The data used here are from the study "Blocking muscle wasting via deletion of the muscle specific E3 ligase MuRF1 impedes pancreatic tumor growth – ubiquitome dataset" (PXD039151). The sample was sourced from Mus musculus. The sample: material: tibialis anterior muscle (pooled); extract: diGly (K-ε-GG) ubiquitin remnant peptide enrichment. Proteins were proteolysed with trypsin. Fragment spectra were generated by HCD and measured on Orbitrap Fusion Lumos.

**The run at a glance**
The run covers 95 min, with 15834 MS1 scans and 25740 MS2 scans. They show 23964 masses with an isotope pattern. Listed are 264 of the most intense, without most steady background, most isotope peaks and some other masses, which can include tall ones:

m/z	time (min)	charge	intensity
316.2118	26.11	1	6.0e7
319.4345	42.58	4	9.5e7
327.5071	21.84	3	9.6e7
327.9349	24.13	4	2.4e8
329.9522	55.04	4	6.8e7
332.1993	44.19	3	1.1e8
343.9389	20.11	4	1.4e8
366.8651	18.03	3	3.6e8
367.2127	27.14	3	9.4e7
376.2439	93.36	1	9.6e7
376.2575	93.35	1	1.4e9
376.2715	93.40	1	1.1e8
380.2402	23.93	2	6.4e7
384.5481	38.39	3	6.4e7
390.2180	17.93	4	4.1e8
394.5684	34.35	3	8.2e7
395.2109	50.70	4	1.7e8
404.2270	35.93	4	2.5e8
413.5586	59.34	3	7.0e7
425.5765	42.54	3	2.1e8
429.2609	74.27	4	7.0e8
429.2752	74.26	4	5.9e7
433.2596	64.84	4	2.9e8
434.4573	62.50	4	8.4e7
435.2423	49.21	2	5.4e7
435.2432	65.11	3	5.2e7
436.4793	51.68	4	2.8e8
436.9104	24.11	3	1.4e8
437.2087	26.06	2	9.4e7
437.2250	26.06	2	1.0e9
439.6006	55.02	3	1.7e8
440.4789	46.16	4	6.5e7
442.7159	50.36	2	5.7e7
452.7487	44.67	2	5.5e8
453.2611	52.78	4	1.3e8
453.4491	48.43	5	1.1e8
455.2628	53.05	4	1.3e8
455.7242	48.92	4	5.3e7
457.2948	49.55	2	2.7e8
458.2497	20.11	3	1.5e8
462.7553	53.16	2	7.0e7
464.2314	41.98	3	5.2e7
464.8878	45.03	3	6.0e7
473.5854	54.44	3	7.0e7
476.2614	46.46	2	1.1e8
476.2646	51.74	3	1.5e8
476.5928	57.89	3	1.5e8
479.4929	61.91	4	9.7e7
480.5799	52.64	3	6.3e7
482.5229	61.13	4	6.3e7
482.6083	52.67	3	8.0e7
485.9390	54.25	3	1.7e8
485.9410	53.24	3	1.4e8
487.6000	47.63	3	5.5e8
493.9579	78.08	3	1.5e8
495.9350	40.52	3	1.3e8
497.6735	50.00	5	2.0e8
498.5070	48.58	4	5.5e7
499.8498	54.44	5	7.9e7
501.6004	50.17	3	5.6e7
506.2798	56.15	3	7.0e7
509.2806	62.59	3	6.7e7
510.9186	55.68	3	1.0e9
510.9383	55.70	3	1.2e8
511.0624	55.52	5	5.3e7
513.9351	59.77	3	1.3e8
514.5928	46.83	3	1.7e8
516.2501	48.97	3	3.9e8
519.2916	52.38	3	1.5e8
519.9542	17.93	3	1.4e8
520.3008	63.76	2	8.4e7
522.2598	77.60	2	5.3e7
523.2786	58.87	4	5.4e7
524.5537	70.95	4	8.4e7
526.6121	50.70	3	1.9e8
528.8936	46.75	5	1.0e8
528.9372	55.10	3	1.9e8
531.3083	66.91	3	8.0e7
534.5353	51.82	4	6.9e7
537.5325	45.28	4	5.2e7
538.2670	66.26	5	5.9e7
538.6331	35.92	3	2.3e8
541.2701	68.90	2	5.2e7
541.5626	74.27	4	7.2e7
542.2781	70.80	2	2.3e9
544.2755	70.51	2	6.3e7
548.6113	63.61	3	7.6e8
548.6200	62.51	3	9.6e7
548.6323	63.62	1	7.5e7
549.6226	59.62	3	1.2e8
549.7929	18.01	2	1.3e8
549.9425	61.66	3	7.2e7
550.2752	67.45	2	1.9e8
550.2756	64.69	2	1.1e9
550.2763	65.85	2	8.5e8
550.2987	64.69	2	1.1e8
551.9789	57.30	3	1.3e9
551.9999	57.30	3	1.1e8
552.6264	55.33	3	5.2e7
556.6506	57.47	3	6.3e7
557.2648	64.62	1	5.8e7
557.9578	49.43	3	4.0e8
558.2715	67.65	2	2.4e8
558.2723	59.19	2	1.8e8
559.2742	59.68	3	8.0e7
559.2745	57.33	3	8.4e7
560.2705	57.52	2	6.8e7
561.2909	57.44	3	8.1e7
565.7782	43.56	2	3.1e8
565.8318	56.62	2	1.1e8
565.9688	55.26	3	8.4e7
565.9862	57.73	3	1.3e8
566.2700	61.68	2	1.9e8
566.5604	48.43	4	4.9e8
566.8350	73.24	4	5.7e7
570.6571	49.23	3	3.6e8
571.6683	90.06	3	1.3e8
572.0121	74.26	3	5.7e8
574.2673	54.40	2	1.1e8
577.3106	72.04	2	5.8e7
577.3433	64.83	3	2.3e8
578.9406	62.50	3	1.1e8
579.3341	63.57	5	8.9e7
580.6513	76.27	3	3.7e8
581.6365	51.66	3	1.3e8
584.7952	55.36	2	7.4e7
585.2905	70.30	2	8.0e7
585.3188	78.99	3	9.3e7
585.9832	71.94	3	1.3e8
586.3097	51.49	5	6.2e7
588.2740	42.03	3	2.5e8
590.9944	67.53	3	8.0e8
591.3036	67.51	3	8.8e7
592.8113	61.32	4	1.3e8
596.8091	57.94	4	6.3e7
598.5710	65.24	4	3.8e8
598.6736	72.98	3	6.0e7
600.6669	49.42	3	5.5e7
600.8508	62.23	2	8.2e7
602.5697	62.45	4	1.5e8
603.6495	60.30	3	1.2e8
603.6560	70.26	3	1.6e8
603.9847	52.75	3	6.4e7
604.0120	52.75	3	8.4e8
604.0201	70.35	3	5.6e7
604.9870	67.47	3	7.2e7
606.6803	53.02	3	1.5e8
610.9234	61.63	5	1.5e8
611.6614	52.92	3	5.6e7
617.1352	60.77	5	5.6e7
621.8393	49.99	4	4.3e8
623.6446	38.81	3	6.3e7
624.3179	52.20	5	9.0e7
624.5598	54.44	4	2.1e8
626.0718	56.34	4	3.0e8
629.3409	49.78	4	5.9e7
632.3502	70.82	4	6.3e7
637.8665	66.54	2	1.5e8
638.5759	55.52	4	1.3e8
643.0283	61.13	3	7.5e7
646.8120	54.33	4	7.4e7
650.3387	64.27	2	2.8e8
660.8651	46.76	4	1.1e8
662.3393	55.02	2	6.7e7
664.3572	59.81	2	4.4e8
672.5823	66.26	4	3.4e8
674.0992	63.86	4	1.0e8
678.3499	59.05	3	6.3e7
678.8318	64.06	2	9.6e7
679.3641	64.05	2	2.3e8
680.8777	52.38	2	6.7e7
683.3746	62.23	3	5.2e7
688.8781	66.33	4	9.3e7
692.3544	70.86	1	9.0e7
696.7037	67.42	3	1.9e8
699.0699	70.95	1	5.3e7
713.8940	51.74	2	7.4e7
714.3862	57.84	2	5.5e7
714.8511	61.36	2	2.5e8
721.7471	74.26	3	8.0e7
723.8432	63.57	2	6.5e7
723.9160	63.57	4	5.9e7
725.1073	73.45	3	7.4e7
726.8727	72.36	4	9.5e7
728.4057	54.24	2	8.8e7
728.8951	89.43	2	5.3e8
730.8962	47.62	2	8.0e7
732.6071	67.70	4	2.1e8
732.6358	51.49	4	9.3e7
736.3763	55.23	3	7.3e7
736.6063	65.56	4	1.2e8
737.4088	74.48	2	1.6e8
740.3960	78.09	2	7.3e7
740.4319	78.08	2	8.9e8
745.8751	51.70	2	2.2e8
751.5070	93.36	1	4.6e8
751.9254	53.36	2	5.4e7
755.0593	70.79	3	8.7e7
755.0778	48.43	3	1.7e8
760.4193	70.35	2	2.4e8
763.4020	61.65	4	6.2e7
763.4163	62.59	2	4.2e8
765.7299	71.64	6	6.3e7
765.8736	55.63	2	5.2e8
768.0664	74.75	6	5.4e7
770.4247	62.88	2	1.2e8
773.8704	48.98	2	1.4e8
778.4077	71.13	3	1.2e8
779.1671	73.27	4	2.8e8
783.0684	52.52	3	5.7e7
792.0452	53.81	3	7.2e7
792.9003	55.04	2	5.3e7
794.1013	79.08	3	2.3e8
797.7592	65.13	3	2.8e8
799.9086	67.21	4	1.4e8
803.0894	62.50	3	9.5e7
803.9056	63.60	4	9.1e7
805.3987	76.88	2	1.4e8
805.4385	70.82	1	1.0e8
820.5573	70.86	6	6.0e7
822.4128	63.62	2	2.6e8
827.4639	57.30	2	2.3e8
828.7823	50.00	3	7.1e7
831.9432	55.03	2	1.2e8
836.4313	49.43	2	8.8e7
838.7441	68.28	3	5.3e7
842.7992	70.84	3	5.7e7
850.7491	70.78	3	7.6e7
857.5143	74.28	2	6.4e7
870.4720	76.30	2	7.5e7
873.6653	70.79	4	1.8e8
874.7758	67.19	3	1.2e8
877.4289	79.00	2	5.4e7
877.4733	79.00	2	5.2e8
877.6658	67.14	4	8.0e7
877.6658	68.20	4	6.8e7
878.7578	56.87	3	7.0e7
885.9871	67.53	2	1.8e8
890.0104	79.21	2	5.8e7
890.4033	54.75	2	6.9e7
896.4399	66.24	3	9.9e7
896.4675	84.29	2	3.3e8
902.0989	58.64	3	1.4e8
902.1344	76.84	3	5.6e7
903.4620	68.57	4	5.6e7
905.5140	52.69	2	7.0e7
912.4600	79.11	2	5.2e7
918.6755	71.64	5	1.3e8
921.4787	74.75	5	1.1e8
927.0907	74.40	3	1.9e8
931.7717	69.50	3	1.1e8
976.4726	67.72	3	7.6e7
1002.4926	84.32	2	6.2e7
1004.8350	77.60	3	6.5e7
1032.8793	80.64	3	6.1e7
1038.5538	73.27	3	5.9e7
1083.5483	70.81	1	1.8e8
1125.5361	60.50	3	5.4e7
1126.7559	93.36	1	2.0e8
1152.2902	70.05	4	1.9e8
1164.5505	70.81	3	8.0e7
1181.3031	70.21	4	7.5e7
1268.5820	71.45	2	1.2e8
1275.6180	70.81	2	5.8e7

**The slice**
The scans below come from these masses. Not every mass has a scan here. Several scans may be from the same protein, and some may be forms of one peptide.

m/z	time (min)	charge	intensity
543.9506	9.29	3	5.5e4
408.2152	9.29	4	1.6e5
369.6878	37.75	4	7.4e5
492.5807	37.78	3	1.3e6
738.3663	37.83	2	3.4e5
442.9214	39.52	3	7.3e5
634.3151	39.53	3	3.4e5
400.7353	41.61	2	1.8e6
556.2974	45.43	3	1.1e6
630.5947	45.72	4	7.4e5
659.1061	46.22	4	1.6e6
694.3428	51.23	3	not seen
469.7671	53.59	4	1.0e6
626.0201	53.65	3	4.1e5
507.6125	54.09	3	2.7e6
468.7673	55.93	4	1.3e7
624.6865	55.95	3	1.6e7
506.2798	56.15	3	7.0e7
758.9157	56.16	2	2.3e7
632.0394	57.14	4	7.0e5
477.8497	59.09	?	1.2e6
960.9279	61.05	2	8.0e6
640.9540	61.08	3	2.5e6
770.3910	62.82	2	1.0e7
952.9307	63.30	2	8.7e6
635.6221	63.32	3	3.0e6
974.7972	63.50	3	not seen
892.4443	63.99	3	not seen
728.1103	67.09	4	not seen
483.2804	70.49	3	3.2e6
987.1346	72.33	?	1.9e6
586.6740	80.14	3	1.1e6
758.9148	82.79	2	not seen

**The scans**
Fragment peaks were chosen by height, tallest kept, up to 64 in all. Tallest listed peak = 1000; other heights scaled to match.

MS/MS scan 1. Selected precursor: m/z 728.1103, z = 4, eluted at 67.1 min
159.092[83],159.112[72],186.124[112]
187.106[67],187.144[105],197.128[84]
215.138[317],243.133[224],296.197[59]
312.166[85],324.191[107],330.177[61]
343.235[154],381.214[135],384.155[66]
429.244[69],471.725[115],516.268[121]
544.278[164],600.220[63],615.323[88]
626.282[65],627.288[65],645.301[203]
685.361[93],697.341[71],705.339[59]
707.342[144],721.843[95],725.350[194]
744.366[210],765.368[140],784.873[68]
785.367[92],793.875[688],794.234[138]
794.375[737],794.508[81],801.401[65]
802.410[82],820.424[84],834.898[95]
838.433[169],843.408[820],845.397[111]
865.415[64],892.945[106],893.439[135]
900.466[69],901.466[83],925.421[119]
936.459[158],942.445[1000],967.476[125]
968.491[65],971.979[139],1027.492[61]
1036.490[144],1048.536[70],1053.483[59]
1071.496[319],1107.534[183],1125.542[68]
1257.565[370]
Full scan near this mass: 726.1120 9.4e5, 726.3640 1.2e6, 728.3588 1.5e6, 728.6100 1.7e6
Fragment matches: {"159.092": "Imm-W", "159.112": "int SV-CO", "186.124": "int GK", "187.106": "int SV", "197.128": "int PV", "215.138": "a2", "243.133": "b2", "324.191": "b3-H2O", "330.177": "int GSGK", "343.235": "y3", "381.214": "b4-H2O", "384.155": "int GYY", "471.725": "y8++", "544.278": "b5-H2O", "600.220": "int PC(cam)NNN", "685.361": "y6", "707.342": "b6-H2O", "721.843": "y12++", "725.350": "b6", "765.368": "y13++", "784.873": "y14-H2O++", "785.367": "y14-NH3++", "793.875": "y14++", "794.375": "y14++ isotope", "820.424": "b7-H2O", "834.898": "y15-NH3++", "838.433": "b7", "843.408": "y15++", "845.397": "y7", "892.945": "y16++", "893.439": "y16++ isotope", "925.421": "y8-NH3", "936.459": "y17++", "942.445": "y8", "967.476": "b8", "971.979": "y18++", "1027.492": "y19-H2O++", "1036.490": "y19++", "1053.483": "y9-H2O", "1071.496": "y9", "1107.534": "b10-H2O", "1125.542": "b10", "1257.565": "y10"}
Possible sequences:
1) ELVGYYIEASVVGSGKWEPC(cam)NNNPVK: 99%
Protein: Myomesin-1 (Myom1, Q62234)

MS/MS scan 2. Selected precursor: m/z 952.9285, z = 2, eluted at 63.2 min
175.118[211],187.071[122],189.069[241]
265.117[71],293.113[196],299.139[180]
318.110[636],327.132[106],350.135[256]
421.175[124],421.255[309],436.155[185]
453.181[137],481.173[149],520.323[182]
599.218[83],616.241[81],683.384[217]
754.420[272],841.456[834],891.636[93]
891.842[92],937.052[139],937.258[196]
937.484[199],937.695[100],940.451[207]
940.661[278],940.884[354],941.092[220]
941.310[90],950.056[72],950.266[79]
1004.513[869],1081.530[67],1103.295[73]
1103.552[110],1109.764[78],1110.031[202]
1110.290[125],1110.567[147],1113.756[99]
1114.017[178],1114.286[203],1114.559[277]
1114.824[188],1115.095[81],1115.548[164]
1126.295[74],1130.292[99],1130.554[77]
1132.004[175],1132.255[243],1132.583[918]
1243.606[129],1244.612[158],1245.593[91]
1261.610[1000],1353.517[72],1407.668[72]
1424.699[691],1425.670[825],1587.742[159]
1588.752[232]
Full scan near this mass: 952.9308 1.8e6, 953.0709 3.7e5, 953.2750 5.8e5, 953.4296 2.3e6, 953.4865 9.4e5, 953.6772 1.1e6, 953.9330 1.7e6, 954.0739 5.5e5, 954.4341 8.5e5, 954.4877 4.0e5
Fragment matches: {"175.118": "y1", "187.071": "int GE", "189.069": "b2", "265.117": "int EY-CO", "293.113": "int EY", "299.139": "int YY-CO", "318.110": "b3", "327.132": "int YY", "350.135": "int GEY", "421.255": "y3", "453.181": "a4", "481.173": "b4", "520.323": "y4", "683.384": "y5", "754.420": "y6", "841.456": "y7", "1004.513": "y8", "1114.559": "y9-H2O", "1115.548": "y9-NH3", "1132.583": "y9", "1243.606": "y10-H2O", "1244.612": "y10-H2O isotope", "1261.610": "y10", "1407.668": "y11-NH3", "1424.699": "y11", "1587.742": "y12", "1588.752": "y12 isotope"}
Possible sequences:
1) MGEYYEQYSAYVFVR: 99%
Protein: Myomesin-1 (Myom1, Q62234)

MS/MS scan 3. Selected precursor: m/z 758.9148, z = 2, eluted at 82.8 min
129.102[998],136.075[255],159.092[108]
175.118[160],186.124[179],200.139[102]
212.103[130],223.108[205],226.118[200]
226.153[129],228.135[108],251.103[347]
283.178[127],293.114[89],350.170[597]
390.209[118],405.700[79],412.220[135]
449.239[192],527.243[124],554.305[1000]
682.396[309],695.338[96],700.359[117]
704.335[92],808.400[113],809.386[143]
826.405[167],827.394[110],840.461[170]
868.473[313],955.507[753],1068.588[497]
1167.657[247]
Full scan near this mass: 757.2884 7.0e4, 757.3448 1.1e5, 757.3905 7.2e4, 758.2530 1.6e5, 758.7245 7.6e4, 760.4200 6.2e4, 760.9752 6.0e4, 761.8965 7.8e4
Fragment matches: {"136.075": "Imm-Y", "159.092": "Imm-W", "175.118": "y1", "223.108": "a2", "226.153": "int KP", "251.103": "b2", "350.170": "b3", "449.239": "b4", "554.305": "y5", "682.396": "y6", "868.473": "y7", "955.507": "y8", "1068.588": "y9", "1167.657": "y10"}
Possible sequences:
1) SYVVLSWKPPGQR: 99%
Protein: Myomesin-1 (Myom1, Q62234)

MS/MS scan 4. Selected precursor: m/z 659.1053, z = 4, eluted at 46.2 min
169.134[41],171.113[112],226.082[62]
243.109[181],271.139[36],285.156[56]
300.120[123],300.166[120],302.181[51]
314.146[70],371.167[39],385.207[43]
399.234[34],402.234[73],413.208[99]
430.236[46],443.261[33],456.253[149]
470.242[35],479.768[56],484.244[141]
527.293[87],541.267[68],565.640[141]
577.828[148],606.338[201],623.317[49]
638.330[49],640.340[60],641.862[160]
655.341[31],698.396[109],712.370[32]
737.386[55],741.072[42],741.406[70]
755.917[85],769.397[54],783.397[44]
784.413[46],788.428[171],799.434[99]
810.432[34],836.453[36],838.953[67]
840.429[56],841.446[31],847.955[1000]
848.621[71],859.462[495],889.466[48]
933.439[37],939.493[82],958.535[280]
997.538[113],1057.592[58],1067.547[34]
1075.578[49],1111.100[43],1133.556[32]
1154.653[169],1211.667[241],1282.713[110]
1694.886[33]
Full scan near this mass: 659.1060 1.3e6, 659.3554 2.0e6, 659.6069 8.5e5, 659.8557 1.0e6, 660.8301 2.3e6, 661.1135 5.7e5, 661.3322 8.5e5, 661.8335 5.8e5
Fragment matches: {"171.113": "b2", "243.109": "int NQ", "285.156": "b3", "300.120": "int PSD", "300.166": "int GK(gg)", "314.146": "int NQA", "371.167": "int NQAG", "385.207": "y4-NH3", "399.234": "int VGK(gg)", "402.234": "y4", "413.208": "b4", "430.236": "y8++", "456.253": "a5", "479.768": "y9++", "484.244": "b5", "541.267": "b6", "565.640": "y17+++", "577.828": "y11++", "606.338": "y12++", "623.317": "b7-NH3", "640.340": "b7", "641.862": "y13++", "698.396": "y14++", "741.072": "y22+++", "741.406": "y22+++ isotope", "755.917": "y15++", "788.428": "y7", "799.434": "y16++", "838.953": "y17-H2O++", "841.446": "y8-H2O", "847.955": "y17++", "859.462": "y8", "939.493": "b9", "958.535": "y9", "997.538": "y19++", "1057.592": "y10", "1075.578": "y21++", "1111.100": "y22++", "1154.653": "y11", "1211.667": "y12", "1282.713": "y13", "1694.886": "y17"}
Possible sequences:
1) AVNQAGVGK(gg)PSDLAGPVVAETRPGTK: 99%
Protein: Myomesin-1 (Myom1, Q62234)

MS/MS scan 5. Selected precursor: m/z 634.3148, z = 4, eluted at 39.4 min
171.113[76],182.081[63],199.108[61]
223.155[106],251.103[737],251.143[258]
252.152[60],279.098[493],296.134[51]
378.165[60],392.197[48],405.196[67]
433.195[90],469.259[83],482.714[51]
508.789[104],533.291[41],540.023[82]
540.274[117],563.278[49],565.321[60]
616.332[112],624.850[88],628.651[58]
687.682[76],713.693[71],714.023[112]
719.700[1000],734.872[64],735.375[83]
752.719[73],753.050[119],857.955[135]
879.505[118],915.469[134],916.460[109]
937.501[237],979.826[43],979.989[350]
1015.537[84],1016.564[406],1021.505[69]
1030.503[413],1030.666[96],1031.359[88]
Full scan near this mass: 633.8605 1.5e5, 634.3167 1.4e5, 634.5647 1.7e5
Fragment matches: {"171.113": "int PT-CO", "199.108": "int PT", "251.103": "a2", "279.098": "b2", "378.165": "b3", "540.023": "y18++++", "540.274": "y18++++ isotope", "719.700": "y18+++", "752.719": "y19+++", "753.050": "y19+++ isotope", "857.955": "y14++", "915.469": "y15++", "979.989": "y16++", "1021.505": "y17-H2O++"}
Possible sequences:
1) DYVPTEDSPRLEVENKGDK(gg)TK: 35%
2) DYVPTEDSPRLEVENKGDKTK(gg): 35%
3) DYVPTEDSPRLEVENK(gg)GDKTK: 15%
The peaks do not settle the modification site.
Protein: Myomesin-1 (Myom1, Q62234)

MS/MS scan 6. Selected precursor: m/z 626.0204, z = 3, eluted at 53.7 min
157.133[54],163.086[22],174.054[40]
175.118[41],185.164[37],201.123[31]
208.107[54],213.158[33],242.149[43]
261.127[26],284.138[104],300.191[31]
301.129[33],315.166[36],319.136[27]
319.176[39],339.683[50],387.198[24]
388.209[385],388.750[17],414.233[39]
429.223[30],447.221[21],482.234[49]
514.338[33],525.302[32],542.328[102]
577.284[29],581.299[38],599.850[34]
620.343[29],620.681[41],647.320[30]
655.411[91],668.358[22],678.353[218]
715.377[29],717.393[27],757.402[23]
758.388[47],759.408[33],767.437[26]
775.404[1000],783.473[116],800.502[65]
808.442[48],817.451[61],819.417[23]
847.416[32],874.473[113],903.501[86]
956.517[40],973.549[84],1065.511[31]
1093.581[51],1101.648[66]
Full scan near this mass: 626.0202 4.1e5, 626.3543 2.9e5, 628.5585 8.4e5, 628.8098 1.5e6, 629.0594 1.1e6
Fragment matches: {"175.118": "y1", "185.164": "int LV-CO", "201.123": "int SL", "213.158": "int LV", "242.149": "int LQ", "300.191": "int SLV", "315.166": "int NSL", "319.136": "int QW(kyn)", "319.176": "y3", "339.683": "y6++", "388.209": "y7++", "414.233": "int NSLV", "447.221": "int PVYS", "482.234": "y4", "525.302": "b5-NH3", "542.328": "b5", "581.299": "y5", "599.850": "b10++", "620.343": "parent-NH3+++", "620.681": "parent-NH3+++ isotope", "655.411": "b6", "678.353": "y6", "717.393": "y12++", "757.402": "y7-H2O", "758.388": "y7-NH3", "775.404": "y7", "783.473": "b7", "808.442": "y14-H2O++", "817.451": "y14++", "874.473": "y15++", "903.501": "y8", "956.517": "b8-NH3", "973.549": "b8", "1093.581": "y9", "1101.648": "b9"}
Possible sequences:
1) KNSLVLQW(kyn)KPPVYSGR: 90%
Protein: Myomesin-1 (Myom1, Q62234)

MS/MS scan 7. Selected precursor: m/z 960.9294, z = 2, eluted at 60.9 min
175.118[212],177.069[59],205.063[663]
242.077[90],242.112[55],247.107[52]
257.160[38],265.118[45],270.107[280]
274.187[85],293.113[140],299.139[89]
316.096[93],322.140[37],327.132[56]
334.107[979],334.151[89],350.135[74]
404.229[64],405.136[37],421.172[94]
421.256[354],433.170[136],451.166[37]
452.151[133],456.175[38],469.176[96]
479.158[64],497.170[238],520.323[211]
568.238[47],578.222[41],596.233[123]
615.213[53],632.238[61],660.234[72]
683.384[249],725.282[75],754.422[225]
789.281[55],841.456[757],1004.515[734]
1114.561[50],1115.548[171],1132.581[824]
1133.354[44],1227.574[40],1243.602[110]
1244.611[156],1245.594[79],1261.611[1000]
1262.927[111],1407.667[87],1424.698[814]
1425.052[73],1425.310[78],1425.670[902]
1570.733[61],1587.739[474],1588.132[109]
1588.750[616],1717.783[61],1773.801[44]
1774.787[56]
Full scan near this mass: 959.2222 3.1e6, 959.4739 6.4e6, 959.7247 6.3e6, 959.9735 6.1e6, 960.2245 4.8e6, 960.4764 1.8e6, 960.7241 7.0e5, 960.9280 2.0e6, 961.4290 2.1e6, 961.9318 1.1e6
Compared with scan 2, this peptide measures about 16.00 Da heavier. Recurring here: scan 2's y5, y6, y7, y8, y9, y10, y11 and y12. Moved by the same mass: scan 2's b2 to 205.063, b3 to 334.107, b4 to 497.170.
Fragment matches: {"175.118": "y1", "177.069": "a2", "205.063": "b2", "257.160": "y2-NH3", "265.118": "int EY-CO", "270.107": "b3-CH4SO", "274.187": "y2", "293.113": "int EY", "299.139": "int YY-CO", "316.096": "b3-H2O", "322.140": "int YSA", "327.132": "int YY", "334.107": "b3", "350.135": "int GEY", "404.229": "y3-NH3", "421.172": "int YEQ", "421.256": "y3", "433.170": "b4-CH4SO", "456.175": "int EYY", "469.176": "a4", "479.158": "b4-H2O", "497.170": "b4", "520.323": "y4", "596.233": "b5-CH4SO", "632.238": "a5", "660.234": "b5", "683.384": "y5", "754.422": "y6", "789.281": "b6", "841.456": "y7", "1004.515": "y8", "1114.561": "y9-H2O", "1115.548": "y9-NH3", "1132.581": "y9", "1243.602": "y10-H2O", "1244.611": "y10-NH3", "1261.611": "y10", "1407.667": "y11-NH3", "1424.698": "y11", "1570.733": "y12-NH3", "1587.739": "y12", "1588.750": "y12 isotope", "1773.801": "y14"}
Possible sequences:
1) M(ox)GEYYEQYSAYVFVR: 99%
Protein: Myomesin-1 (Myom1, Q62234)

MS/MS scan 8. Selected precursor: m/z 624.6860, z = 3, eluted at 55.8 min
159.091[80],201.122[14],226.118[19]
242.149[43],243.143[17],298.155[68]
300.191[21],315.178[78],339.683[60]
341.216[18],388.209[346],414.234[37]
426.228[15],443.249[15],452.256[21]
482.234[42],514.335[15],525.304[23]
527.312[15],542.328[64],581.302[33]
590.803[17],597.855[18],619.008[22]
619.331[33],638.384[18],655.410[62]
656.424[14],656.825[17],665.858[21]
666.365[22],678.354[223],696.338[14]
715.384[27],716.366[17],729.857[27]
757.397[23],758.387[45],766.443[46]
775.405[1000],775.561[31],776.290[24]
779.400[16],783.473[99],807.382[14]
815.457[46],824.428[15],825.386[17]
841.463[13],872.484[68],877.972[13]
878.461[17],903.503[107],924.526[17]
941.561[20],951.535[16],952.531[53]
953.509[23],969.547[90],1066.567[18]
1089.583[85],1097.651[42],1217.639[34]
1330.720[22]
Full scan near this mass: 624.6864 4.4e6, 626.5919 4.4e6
Against scan 6, the neutral mass is about 4.00 Da lighter. Recurring here: that scan's b7, y4, y5, y6, y6++, y7, y7++ and y8. Shifted by that mass, divided by the ion's charge: scan 6's b8 to 969.547, b9 to 1097.651, b10++ to 597.855, y9 to 1089.583, y14++ to 815.457.
Fragment matches: {"159.091": "Imm-W", "201.122": "int SL", "226.118": "b2-NH3", "242.149": "int LQ", "243.143": "b2", "300.191": "int SLV", "315.178": "int WK", "339.683": "y6++", "341.216": "int VLQ", "388.209": "y7++", "414.234": "int NSLV", "426.228": "b4-NH3", "443.249": "y8-H2O++", "452.256": "y8++", "482.234": "y4", "514.335": "a5", "525.304": "b5-NH3", "542.328": "b5", "581.302": "y5", "597.855": "b10++", "619.008": "parent-NH3+++", "638.384": "b6-NH3", "655.410": "b6", "665.858": "y11++", "666.365": "y11++ isotope", "678.354": "y6", "757.397": "y7-H2O", "758.387": "y7-NH3", "766.443": "b7-NH3", "775.405": "y7", "783.473": "b7", "815.457": "y14++", "872.484": "y15++", "903.503": "y8", "951.535": "b8-H2O", "952.531": "b8-NH3", "969.547": "b8", "1089.583": "y9", "1097.651": "b9", "1217.639": "y10", "1330.720": "y11"}
Possible sequences:
1) KNSLVLQWKPPVYSGR: 99%
Protein: Myomesin-1 (Myom1, Q62234)

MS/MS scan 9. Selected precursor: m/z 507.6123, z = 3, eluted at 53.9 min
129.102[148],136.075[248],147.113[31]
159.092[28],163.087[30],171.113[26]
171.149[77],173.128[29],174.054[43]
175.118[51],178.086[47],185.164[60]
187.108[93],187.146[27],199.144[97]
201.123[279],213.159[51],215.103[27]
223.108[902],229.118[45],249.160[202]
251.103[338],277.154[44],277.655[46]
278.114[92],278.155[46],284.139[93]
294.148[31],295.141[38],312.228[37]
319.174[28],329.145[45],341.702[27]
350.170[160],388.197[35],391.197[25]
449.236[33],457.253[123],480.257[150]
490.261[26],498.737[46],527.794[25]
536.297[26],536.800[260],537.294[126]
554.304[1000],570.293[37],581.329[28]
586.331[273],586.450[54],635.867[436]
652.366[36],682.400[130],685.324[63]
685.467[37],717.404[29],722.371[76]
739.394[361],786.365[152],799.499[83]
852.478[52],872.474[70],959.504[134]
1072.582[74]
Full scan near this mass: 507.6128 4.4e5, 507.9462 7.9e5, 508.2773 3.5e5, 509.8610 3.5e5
Compared with scan 3, the neutral mass is about 4.00 Da heavier. The peaks in common include scan 3's b2, b3, b4, y1, y5 and y6. Shifted by that mass: that scan's y7 to 872.474, y8 to 959.504, y9 to 1072.582.
Fragment matches: {"136.075": "Imm-Y", "159.092": "Imm-W", "171.149": "int VV-CO", "173.128": "int LS-CO", "175.118": "y1", "185.164": "int VL-CO", "199.144": "int VV", "201.123": "int LS", "213.159": "int VL", "223.108": "a2", "251.103": "b2", "277.655": "y5++", "278.114": "int SW(kyn)", "312.228": "int VVL", "319.174": "int W(kyn)K", "341.702": "y6++", "350.170": "b3", "391.197": "int LSW(kyn)", "449.236": "b4", "457.253": "y4", "480.257": "y8++", "527.794": "y9-H2O++", "536.800": "y9++", "554.304": "y5", "586.331": "y10++", "635.867": "y11++", "682.400": "y6", "717.404": "y12++", "872.474": "y7", "959.504": "y8", "1072.582": "y9"}
Possible sequences:
1) SYVVLSW(kyn)KPPGQR: 90%
Protein: Myomesin-1 (Myom1, Q62234)

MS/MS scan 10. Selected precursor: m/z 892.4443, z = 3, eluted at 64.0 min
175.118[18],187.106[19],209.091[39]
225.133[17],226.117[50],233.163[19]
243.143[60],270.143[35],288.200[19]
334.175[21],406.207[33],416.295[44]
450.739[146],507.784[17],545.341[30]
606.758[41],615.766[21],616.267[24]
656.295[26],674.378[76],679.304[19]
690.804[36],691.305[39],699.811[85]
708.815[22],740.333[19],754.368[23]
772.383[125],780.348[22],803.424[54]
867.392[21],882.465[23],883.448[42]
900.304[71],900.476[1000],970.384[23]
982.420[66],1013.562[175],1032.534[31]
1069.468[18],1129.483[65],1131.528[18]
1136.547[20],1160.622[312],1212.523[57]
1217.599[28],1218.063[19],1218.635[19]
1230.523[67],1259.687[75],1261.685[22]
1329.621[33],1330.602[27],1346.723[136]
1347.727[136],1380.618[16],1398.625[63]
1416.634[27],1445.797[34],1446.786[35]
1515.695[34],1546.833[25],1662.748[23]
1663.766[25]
Fragment matches: {"187.106": "int VS", "225.133": "b2-H2O", "226.117": "b2-NH3", "243.143": "b2", "334.175": "int SVF", "406.207": "b3", "416.295": "y3", "450.739": "y7++", "545.341": "y4", "606.758": "b11-H2O++", "615.766": "b11++", "616.267": "b11++ isotope", "656.295": "b12-H2O++", "674.378": "y5", "679.304": "b6", "699.811": "b13-H2O++", "708.815": "b13++", "754.368": "int PEEELR", "780.348": "b7", "803.424": "y6", "867.392": "b8", "882.465": "y7-H2O", "883.448": "y7-NH3", "900.476": "y7", "982.420": "b9", "1013.562": "y8", "1129.483": "b10", "1160.622": "y9", "1212.523": "b11-H2O", "1230.523": "b11", "1259.687": "y10", "1346.723": "y11", "1347.727": "y11 isotope", "1398.625": "b13-H2O", "1416.634": "b13", "1445.797": "y12", "1515.695": "b14", "1546.833": "y13", "1662.748": "b15"}
Possible sequences:
1) NKYGSETSDFTVSVFIPEEELRK: 98%
Protein: Myomesin-1 (Myom1, Q62234)

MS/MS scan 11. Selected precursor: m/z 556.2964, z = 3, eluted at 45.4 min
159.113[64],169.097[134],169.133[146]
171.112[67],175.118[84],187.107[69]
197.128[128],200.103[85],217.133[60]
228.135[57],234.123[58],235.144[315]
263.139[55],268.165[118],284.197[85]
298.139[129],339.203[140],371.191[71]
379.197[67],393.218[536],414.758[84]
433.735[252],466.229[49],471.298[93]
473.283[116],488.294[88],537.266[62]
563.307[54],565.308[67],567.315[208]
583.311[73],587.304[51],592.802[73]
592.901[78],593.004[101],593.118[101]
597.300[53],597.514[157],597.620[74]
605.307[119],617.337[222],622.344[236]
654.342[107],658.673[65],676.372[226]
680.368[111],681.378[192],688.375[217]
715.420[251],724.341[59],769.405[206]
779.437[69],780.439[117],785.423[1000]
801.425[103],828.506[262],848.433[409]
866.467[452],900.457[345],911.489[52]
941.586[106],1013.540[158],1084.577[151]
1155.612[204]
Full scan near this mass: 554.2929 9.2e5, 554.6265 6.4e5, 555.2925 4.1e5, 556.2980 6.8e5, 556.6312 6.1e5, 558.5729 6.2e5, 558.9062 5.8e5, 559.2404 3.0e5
Fragment matches: {"159.113": "a2", "169.097": "b2-H2O", "175.118": "y1", "187.107": "b2", "268.165": "int PVA", "298.139": "b3-H2O", "339.203": "int PVAA", "371.191": "int AALD", "393.218": "y6++", "488.294": "y3", "567.315": "int PVAALD", "583.311": "b6", "617.337": "y4", "654.342": "b7", "676.372": "y12++", "688.375": "y5", "785.423": "y6", "900.457": "y7", "1013.540": "y8", "1084.577": "y9", "1155.612": "y10"}
Possible sequences:
1) VSEPVAALDPAEK(gg)AR: 99%
Protein: Myomesin-1 (Myom1, Q62234)

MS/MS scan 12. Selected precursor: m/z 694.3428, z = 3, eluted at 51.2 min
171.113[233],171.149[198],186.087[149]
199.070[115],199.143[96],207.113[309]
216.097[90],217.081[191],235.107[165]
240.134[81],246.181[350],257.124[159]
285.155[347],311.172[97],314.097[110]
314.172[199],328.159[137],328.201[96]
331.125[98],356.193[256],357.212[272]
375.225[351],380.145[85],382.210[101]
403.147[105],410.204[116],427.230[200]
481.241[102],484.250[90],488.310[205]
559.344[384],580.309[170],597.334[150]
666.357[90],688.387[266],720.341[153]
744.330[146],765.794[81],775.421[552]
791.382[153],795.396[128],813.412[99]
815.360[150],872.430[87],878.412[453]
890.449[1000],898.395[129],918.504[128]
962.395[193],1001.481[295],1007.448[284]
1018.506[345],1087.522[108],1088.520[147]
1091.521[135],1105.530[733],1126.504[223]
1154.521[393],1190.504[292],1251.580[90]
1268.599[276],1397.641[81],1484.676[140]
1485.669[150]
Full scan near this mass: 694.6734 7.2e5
Fragment matches: {"171.113": "b2", "186.087": "int NA", "199.070": "int SE-H2O", "216.097": "int SQ", "217.081": "int SE", "246.181": "y2", "257.124": "int NAA", "285.155": "b3", "314.172": "int EAI", "331.125": "int SQD", "356.193": "b4", "357.212": "y3-H2O", "375.225": "y3", "380.145": "int SEY", "403.147": "int DSEA", "410.204": "b5-NH3", "427.230": "b5", "484.250": "b6", "488.310": "y4", "559.344": "y5", "580.309": "b7-NH3", "597.334": "b7", "666.357": "b8-H2O", "688.387": "y6", "775.421": "y7", "795.396": "b9-H2O", "813.412": "b9", "872.430": "y8-H2O", "890.449": "y8", "1001.481": "y9-NH3", "1018.506": "y9", "1087.522": "y10-H2O", "1088.520": "y10-NH3", "1105.530": "y10", "1251.580": "y11-NH3", "1268.599": "y11", "1397.641": "y12", "1484.676": "y13", "1485.669": "y13 isotope"}
Possible sequences:
1) AVNAAGLSEYSQDSEAIEVK: 99%
Protein: Myomesin-1 (Myom1, Q62234)

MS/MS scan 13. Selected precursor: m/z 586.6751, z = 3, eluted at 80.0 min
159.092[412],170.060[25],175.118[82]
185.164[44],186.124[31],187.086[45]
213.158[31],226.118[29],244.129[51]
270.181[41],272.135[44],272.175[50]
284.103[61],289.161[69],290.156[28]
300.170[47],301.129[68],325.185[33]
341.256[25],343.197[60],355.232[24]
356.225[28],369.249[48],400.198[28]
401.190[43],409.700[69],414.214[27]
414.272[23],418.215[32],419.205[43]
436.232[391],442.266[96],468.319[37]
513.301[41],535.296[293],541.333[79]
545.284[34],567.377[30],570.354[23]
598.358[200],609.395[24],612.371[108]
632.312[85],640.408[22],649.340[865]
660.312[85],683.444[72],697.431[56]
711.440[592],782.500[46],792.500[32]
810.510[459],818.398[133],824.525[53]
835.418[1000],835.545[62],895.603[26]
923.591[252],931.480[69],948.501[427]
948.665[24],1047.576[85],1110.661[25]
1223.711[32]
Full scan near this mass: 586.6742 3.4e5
Fragment matches: {"159.092": "Imm-W", "175.118": "y1", "185.164": "int IV-CO", "213.158": "int IV", "226.118": "b2-H2O", "244.129": "b2", "270.181": "int VGI", "272.135": "y2-NH3", "272.175": "int LW-CO", "289.161": "y2", "300.170": "int LW", "301.129": "int WN", "325.185": "b3-H2O", "343.197": "b3", "355.232": "int VVVG", "356.225": "b7++", "369.249": "int VVGI", "400.198": "int WNV", "409.700": "y6-NH3++", "414.214": "int LWN", "414.272": "a4", "418.215": "y6++", "419.205": "y3-NH3", "436.232": "y3", "442.266": "b4", "535.296": "y4", "541.333": "b5", "598.358": "b6", "632.312": "y5-NH3", "649.340": "y5", "683.444": "a7", "711.440": "b7", "792.500": "b8-H2O", "810.510": "b8", "818.398": "y6-NH3", "835.418": "y6", "895.603": "a9", "923.591": "b9", "931.480": "y7-NH3", "948.501": "y7", "1047.576": "y8", "1223.711": "b11"}
Possible sequences:
1) DKVVVGIVLWNVFNR: 99%
Protein: Apoptosis-inducing factor 1, mitochondrial (Aifm1, Q9Z0X1)

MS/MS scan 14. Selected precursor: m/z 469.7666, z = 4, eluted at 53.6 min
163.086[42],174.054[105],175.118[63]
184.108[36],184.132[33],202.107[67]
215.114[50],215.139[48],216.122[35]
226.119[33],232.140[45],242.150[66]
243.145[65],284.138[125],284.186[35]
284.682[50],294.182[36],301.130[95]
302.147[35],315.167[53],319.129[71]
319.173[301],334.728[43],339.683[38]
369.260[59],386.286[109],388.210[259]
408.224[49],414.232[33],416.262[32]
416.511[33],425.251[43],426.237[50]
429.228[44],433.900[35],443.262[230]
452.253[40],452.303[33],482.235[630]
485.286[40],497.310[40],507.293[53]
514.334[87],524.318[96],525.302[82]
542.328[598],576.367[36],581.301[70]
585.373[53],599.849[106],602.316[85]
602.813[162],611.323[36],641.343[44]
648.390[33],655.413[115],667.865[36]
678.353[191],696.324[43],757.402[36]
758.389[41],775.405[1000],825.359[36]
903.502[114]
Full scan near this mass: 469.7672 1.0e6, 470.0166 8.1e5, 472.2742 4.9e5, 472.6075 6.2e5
The same neutral mass as scan 6, in a different charge state and at about the same time. Shared peaks include that scan's y3, y4, y5, y6, y6++, y7, y7++ and y8.
Fragment matches: {"175.118": "y1", "215.114": "y2-NH3", "226.119": "b2-NH3", "232.140": "y2", "242.150": "int LQ", "243.145": "b2", "294.182": "int PPV", "302.147": "y3-NH3", "315.167": "int NSL", "319.173": "y3", "339.683": "y6++", "388.210": "y7++", "414.232": "int NSLV", "425.251": "b4-H2O", "426.237": "b4-NH3", "443.262": "b4", "452.253": "y8++", "482.235": "y4", "514.334": "a5", "524.318": "b5-H2O", "525.302": "b5-NH3", "542.328": "b5", "581.301": "y5", "599.849": "b10++", "602.316": "y10-H2O++", "602.813": "y10-NH3++", "611.323": "y10++", "655.413": "b6", "667.865": "y11++", "678.353": "y6", "757.402": "y7-H2O", "758.389": "y7-NH3", "775.405": "y7", "903.502": "y8"}
Possible sequences:
1) KNSLVLQW(kyn)KPPVYSGR: 90%
Protein: Myomesin-1 (Myom1, Q62234)

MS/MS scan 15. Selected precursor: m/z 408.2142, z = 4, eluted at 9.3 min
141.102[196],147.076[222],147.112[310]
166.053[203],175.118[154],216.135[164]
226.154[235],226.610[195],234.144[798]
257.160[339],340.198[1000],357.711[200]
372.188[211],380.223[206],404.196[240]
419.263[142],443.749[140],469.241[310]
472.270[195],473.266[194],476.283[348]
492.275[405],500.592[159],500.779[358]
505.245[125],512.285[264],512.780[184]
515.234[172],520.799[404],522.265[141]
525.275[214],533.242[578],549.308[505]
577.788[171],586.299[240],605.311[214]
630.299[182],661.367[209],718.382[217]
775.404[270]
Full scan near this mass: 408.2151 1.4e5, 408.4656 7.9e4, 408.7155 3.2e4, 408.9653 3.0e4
Fragment matches: {"147.112": "y1", "216.135": "y2-H2O", "226.154": "int PK", "234.144": "y2", "257.160": "b3", "340.198": "b4-CH4SO", "404.196": "b4", "469.241": "b5-CH4SO", "476.283": "y3", "500.779": "y8++", "505.245": "b10-NH3++", "515.234": "b5-H2O", "525.275": "int PKGNQ", "533.242": "b5", "549.308": "y9++", "577.788": "b11++", "605.311": "y10-NH3++", "630.299": "b6", "718.382": "y5", "775.404": "y6"}
Possible sequences:
1) KGAM(ox)EPPKGNQK(gg)SK: 99%
Protein: Myomesin-1 (Myom1, Q62234)

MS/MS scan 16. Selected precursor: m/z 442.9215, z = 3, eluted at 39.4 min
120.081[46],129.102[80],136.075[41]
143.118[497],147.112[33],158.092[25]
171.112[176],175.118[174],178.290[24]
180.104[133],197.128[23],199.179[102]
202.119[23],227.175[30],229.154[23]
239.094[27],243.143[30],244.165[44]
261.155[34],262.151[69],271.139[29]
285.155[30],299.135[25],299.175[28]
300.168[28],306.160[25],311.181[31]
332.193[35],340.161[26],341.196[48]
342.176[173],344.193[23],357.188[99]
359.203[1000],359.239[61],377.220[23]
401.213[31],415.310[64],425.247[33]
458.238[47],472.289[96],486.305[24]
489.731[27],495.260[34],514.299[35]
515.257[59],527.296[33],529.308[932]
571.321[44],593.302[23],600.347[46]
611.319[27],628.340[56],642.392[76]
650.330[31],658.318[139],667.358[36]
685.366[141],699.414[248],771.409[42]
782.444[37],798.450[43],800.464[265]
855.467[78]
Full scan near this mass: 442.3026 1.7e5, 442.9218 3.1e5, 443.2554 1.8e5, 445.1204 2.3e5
Fragment matches: {"143.118": "a2", "158.092": "y1-NH3", "171.112": "b2", "175.118": "y1", "180.104": "y3++", "262.151": "y2", "285.155": "b3", "306.160": "b5-NH3++", "341.196": "y3-H2O", "342.176": "y3-NH3", "344.193": "int K(gg)T", "357.188": "int NK(gg)", "359.203": "y3", "401.213": "int K(gg)TG", "458.238": "int NK(gg)T", "472.289": "y4", "514.299": "int K(gg)TGI", "515.257": "int NK(gg)TG", "527.296": "b4", "529.308": "y5", "600.347": "a5", "611.319": "b5-NH3", "628.340": "b5", "642.392": "y6", "667.358": "b6-H2O", "685.366": "b6", "699.414": "y7", "782.444": "y8-H2O", "798.450": "b7", "800.464": "y8", "855.467": "b8"}
Possible sequences:
1) AVNK(gg)TGIGLPSR: 99%
Protein: Myomesin-1 (Myom1, Q62234)

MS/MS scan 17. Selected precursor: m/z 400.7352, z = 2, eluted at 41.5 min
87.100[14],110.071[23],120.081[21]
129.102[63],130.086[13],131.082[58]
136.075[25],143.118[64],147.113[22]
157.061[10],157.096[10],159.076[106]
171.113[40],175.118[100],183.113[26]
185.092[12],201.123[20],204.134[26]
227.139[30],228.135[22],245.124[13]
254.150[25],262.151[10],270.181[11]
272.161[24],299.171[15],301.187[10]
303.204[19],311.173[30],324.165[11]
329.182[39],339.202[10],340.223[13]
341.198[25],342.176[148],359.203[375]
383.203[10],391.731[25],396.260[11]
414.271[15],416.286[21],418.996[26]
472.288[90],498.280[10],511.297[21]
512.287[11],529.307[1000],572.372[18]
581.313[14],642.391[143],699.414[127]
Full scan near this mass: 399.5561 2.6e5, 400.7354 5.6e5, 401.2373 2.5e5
Compared with scan 16, the neutral mass is about 526.29 Da lighter. The peaks in common include scan 16's y1, y2, y3, y4, y5, y6 and y7. Shifted by that mass: that scan's b6 to 159.076 (b2 here), b7 to 272.161 (b3 here), b8 to 329.182 (b4 here).
Fragment matches: {"131.082": "a2", "143.118": "int GI-CO", "157.096": "int PS-CO", "159.076": "b2", "171.113": "int GI", "175.118": "y1", "185.092": "int PS", "228.135": "y4-NH3++", "245.124": "y2-NH3", "254.150": "b3-H2O", "262.151": "y2", "272.161": "b3", "301.187": "a4", "311.173": "b4-H2O", "329.182": "b4", "342.176": "y3-NH3", "359.203": "y3", "391.731": "parent-H2O++", "472.288": "y4", "511.297": "y5-H2O", "512.287": "y5-NH3", "529.307": "y5", "642.391": "y6", "699.414": "y7"}
Possible sequences:
1) TGIGLPSR: 99%
Protein: Myomesin-1 (Myom1, Q62234)

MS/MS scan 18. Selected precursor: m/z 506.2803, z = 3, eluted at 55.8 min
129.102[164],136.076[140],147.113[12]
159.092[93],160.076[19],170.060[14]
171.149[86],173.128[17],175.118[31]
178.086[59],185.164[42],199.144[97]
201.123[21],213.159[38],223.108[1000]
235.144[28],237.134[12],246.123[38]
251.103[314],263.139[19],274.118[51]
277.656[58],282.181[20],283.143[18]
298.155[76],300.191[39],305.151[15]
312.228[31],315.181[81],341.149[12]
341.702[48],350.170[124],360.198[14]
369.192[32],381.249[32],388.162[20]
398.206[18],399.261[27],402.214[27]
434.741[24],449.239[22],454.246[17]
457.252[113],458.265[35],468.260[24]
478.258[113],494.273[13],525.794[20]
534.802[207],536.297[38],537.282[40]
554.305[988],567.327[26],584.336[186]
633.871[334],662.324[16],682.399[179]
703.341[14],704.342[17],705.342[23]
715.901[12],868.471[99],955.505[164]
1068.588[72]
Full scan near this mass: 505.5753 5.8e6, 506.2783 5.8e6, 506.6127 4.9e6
Same neutral mass as scan 3, in a different charge state, but 27 min earlier. The peaks in common include scan 3's b3, b4, y1, y5, y6, y7, y8 and y9.
Fragment matches: {"136.076": "Imm-Y", "159.092": "Imm-W", "171.149": "int VV-CO", "173.128": "int LS-CO", "175.118": "y1", "185.164": "int VL-CO", "199.144": "int VV", "201.123": "int LS", "213.159": "int VL", "223.108": "a2", "235.144": "int YV-CO", "246.123": "int SW-CO", "251.103": "b2", "263.139": "int YV", "274.118": "int SW", "277.656": "y5++", "282.181": "int VLS-H2O", "300.191": "int VLS", "312.228": "int VVL", "315.181": "int WK", "341.702": "y6++", "350.170": "b3", "360.198": "y3", "399.261": "int VVLS", "402.214": "int SWK", "434.741": "y7++", "449.239": "b4", "457.252": "y4", "478.258": "y8++", "525.794": "y9-H2O++", "534.802": "y9++", "537.282": "y5-NH3", "554.305": "y5", "584.336": "y10++", "633.871": "y11++", "682.399": "y6", "868.471": "y7", "955.505": "y8", "1068.588": "y9"}
Possible sequences:
1) SYVVLSWKPPGQR: 99%
Protein: Myomesin-1 (Myom1, Q62234)

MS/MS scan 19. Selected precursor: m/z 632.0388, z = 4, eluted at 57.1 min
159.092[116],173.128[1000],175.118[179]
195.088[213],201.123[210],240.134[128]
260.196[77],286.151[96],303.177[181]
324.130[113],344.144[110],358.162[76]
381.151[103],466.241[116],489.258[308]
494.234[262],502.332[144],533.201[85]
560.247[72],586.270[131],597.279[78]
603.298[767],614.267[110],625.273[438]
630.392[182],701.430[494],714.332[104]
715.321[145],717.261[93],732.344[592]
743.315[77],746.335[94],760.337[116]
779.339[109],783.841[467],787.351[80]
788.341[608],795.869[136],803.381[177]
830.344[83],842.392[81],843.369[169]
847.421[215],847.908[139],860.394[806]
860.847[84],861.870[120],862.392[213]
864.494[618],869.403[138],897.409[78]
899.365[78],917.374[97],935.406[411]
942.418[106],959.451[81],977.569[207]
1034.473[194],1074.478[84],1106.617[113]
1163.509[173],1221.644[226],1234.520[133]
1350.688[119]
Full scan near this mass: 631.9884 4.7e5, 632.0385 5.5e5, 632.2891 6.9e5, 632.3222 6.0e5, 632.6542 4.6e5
Fragment matches: {"159.092": "Imm-W", "175.118": "y1", "195.088": "b2", "286.151": "y2-NH3", "303.177": "y2", "324.130": "b3", "358.162": "y5-NH3++", "381.151": "b4", "466.241": "a5", "489.258": "y3", "494.234": "b5", "533.201": "int EKC(cam)D", "586.270": "y4-NH3", "597.279": "a6", "603.298": "y4", "625.273": "b6", "714.332": "y5-H2O", "715.321": "y5-NH3", "732.344": "y5", "746.335": "y12++", "783.841": "b13++", "787.351": "y13-NH3++", "788.341": "b7", "795.869": "y13++", "803.381": "y6", "842.392": "y7-H2O", "843.369": "y7-NH3", "860.394": "y7", "861.870": "b15++", "869.403": "y14++", "897.409": "b16++", "935.406": "b8", "942.418": "y15-NH3++", "959.451": "y8", "1034.473": "b9", "1074.478": "y9", "1163.509": "b10", "1234.520": "y10"}
Possible sequences:
1) GHEGIMYFVEKC(cam)DVGAENWQR: 99%
Protein: Myomesin-1 (Myom1, Q62234)

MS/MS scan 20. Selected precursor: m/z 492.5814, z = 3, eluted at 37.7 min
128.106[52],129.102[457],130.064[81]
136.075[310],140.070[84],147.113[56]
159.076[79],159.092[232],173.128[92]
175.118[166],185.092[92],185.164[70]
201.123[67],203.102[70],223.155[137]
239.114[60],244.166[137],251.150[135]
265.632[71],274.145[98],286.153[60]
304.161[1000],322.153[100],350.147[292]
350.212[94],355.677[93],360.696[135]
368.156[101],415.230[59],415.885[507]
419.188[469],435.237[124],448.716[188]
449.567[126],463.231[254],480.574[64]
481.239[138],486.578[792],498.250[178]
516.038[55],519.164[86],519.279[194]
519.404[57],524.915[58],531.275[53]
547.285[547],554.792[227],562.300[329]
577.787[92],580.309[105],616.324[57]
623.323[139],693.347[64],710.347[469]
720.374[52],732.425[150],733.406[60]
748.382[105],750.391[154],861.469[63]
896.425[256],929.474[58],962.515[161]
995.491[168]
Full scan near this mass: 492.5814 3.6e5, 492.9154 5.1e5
Fragment matches: {"136.075": "Imm-Y", "159.092": "Imm-W", "175.118": "y1", "203.102": "a2", "223.155": "int HI-CO", "239.114": "int TH", "251.150": "int HI", "265.632": "y4-NH3++", "274.145": "y4++", "286.153": "y2-H2O", "304.161": "y2", "350.147": "b3-H2O", "355.677": "y5++", "368.156": "b3", "415.885": "y9+++", "419.188": "y3", "448.716": "y6++", "449.567": "y10+++", "463.231": "b4-H2O", "481.239": "b4", "486.578": "parent-H2O+++", "498.250": "y7++", "547.285": "y4", "554.792": "y8++", "562.300": "b5-H2O", "577.787": "b9-H2O++", "580.309": "b5", "623.323": "y9++", "710.347": "y5", "748.382": "b6-H2O", "896.425": "y6", "995.491": "y7"}
Possible sequences:
1) ETHIVWYKDER: 99%
Protein: Myomesin-1 (Myom1, Q62234)

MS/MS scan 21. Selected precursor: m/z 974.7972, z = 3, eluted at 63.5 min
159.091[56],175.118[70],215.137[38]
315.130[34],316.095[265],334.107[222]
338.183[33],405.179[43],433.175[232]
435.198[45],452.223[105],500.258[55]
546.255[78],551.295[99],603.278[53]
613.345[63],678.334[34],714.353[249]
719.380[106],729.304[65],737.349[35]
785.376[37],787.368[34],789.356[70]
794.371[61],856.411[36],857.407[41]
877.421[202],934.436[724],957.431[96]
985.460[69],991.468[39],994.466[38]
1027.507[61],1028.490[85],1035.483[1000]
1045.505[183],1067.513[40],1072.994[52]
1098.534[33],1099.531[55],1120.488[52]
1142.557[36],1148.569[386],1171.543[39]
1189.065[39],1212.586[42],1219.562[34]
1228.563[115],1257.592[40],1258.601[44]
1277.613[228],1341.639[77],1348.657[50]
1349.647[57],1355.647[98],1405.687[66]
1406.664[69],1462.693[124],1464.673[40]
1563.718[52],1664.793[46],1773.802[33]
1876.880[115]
Fragment matches: {"159.091": "Imm-W", "175.118": "y1", "215.137": "int IT", "315.130": "int GGAE", "316.095": "b3-H2O", "334.107": "b3", "338.183": "y2", "405.179": "a4", "433.175": "b4", "435.198": "y3-NH3", "452.223": "y3", "500.258": "int GWKQ", "546.255": "b5", "551.295": "y4", "603.278": "b6", "714.353": "y5", "787.368": "b15++", "789.356": "b7", "877.421": "y6", "934.436": "y7", "985.460": "b19-H2O++", "994.466": "b19++", "1027.507": "b9-H2O", "1028.490": "b9-NH3", "1035.483": "y8", "1045.505": "b9", "1142.557": "b10", "1148.569": "y9", "1257.592": "b11", "1258.601": "b11 isotope", "1277.613": "y10", "1348.657": "y11", "1405.687": "y12", "1462.693": "y13", "1563.718": "y14", "1664.793": "y15", "1773.802": "b17", "1876.880": "y17"}
Possible sequences:
1) DSMVLGWKQPDTTGGAEITGYYVNYR picked at isotope +1: 99%
Protein: Myomesin-1 (Myom1, Q62234)

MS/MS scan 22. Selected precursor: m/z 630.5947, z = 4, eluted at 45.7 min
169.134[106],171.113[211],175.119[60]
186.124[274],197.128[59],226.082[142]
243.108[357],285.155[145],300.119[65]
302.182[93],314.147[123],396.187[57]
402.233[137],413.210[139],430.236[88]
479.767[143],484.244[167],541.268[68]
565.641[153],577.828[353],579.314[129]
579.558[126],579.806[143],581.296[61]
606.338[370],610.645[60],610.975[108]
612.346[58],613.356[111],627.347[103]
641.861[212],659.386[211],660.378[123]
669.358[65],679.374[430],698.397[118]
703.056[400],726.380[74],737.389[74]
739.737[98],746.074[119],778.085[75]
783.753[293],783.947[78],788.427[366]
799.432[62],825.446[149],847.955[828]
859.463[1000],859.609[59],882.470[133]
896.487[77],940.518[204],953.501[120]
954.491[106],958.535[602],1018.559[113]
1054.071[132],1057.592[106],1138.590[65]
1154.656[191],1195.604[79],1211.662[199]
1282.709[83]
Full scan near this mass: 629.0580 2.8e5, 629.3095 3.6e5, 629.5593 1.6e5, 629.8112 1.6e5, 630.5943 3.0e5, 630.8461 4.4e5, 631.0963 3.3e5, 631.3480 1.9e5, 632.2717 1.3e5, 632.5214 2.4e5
Relative to scan 4, the neutral mass is about 114.04 Da lighter. The peaks in common include that scan's y12, y12++, y13, y13++, y14++, y16++, y17++ and y17+++. Shifted by that mass, divided by the ion's charge: scan 4's b9 to 825.446, y19++ to 940.518, y21++ to 1018.559, y22++ to 1054.071, y22+++ to 703.056.
Fragment matches: {"169.134": "int PV-CO", "171.113": "b2", "186.124": "int GK", "197.128": "int PV", "243.108": "int NQ", "285.155": "b3", "300.119": "int PSD", "314.147": "int NQA", "396.187": "b4-NH3", "402.233": "y4", "413.210": "b4", "430.236": "y8++", "479.767": "y9++", "484.244": "b5", "541.268": "b6", "565.641": "y17+++", "577.828": "y11++", "606.338": "y12++", "627.347": "y19+++", "641.861": "y13++", "659.386": "y6", "660.378": "y20+++", "679.374": "y21+++", "698.397": "y14++", "703.056": "y22+++", "783.753": "y24+++", "788.427": "y7", "799.432": "y16++", "825.446": "b9", "847.955": "y17++", "859.463": "y8", "940.518": "y19++", "958.535": "y9", "1018.559": "y21++", "1054.071": "y22++", "1057.592": "y10", "1154.656": "y11", "1211.662": "y12", "1282.709": "y13"}
Possible sequences:
1) AVNQAGVGKPSDLAGPVVAETRPGTK: 99%
Protein: Myomesin-1 (Myom1, Q62234)

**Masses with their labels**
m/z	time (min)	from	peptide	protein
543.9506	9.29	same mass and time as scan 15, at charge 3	KGAM(ox)EPPKGNQK(gg)SK	Myom1
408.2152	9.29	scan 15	KGAM(ox)EPPKGNQK(gg)SK	Myom1
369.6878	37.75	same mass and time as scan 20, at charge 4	ETHIVWYKDER	Myom1
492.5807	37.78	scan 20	ETHIVWYKDER	Myom1
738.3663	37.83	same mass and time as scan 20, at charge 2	ETHIVWYKDER	Myom1
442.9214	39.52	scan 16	AVNK(gg)TGIGLPSR	Myom1
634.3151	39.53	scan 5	DYVPTEDSPRLEVENKGDK(gg)TK (site uncertain)	Myom1
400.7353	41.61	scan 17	TGIGLPSR	Myom1
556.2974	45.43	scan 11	VSEPVAALDPAEK(gg)AR	Myom1
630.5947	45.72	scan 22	AVNQAGVGKPSDLAGPVVAETRPGTK	Myom1
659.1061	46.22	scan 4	AVNQAGVGK(gg)PSDLAGPVVAETRPGTK	Myom1
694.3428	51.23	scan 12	AVNAAGLSEYSQDSEAIEVK	Myom1
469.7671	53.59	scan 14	KNSLVLQW(kyn)KPPVYSGR	Myom1
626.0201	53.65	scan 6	KNSLVLQW(kyn)KPPVYSGR	Myom1
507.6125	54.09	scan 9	SYVVLSW(kyn)KPPGQR	Myom1
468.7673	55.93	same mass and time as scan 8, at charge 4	KNSLVLQWKPPVYSGR	Myom1
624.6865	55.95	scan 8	KNSLVLQWKPPVYSGR	Myom1
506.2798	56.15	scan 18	SYVVLSWKPPGQR	Myom1
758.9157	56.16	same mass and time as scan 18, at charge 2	SYVVLSWKPPGQR	Myom1
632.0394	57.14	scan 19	GHEGIMYFVEKC(cam)DVGAENWQR	Myom1
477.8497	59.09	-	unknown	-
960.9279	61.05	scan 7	M(ox)GEYYEQYSAYVFVR	Myom1
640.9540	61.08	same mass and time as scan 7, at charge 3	M(ox)GEYYEQYSAYVFVR	Myom1
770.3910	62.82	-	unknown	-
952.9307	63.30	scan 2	MGEYYEQYSAYVFVR	Myom1
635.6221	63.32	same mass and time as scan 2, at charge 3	MGEYYEQYSAYVFVR	Myom1
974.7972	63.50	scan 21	DSMVLGWKQPDTTGGAEITGYYVNYR picked at isotope +1	Myom1
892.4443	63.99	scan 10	NKYGSETSDFTVSVFIPEEELRK	Myom1
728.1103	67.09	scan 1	ELVGYYIEASVVGSGKWEPC(cam)NNNPVK	Myom1
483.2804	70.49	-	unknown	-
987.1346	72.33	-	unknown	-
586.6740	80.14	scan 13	DKVVVGIVLWNVFNR	Aifm1
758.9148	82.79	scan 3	SYVVLSWKPPGQR	Myom1

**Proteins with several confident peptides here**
- Scans 1, 2, 3, 4, 5, 6, 7, 8, 9, 10, 11, 12, 14, 15, 16, 17, 18, 19, 20, 21 and 22: 15 peptides of Myomesin-1 (Myom1, Q62234). These scans cover residues 466-480, 566-592, 632-665, 747-772, 793-812, 930-955, 1034-1049, 1099-1124, 1156-1176, 1368-1378 and 1632-1667 of its 1667 residues.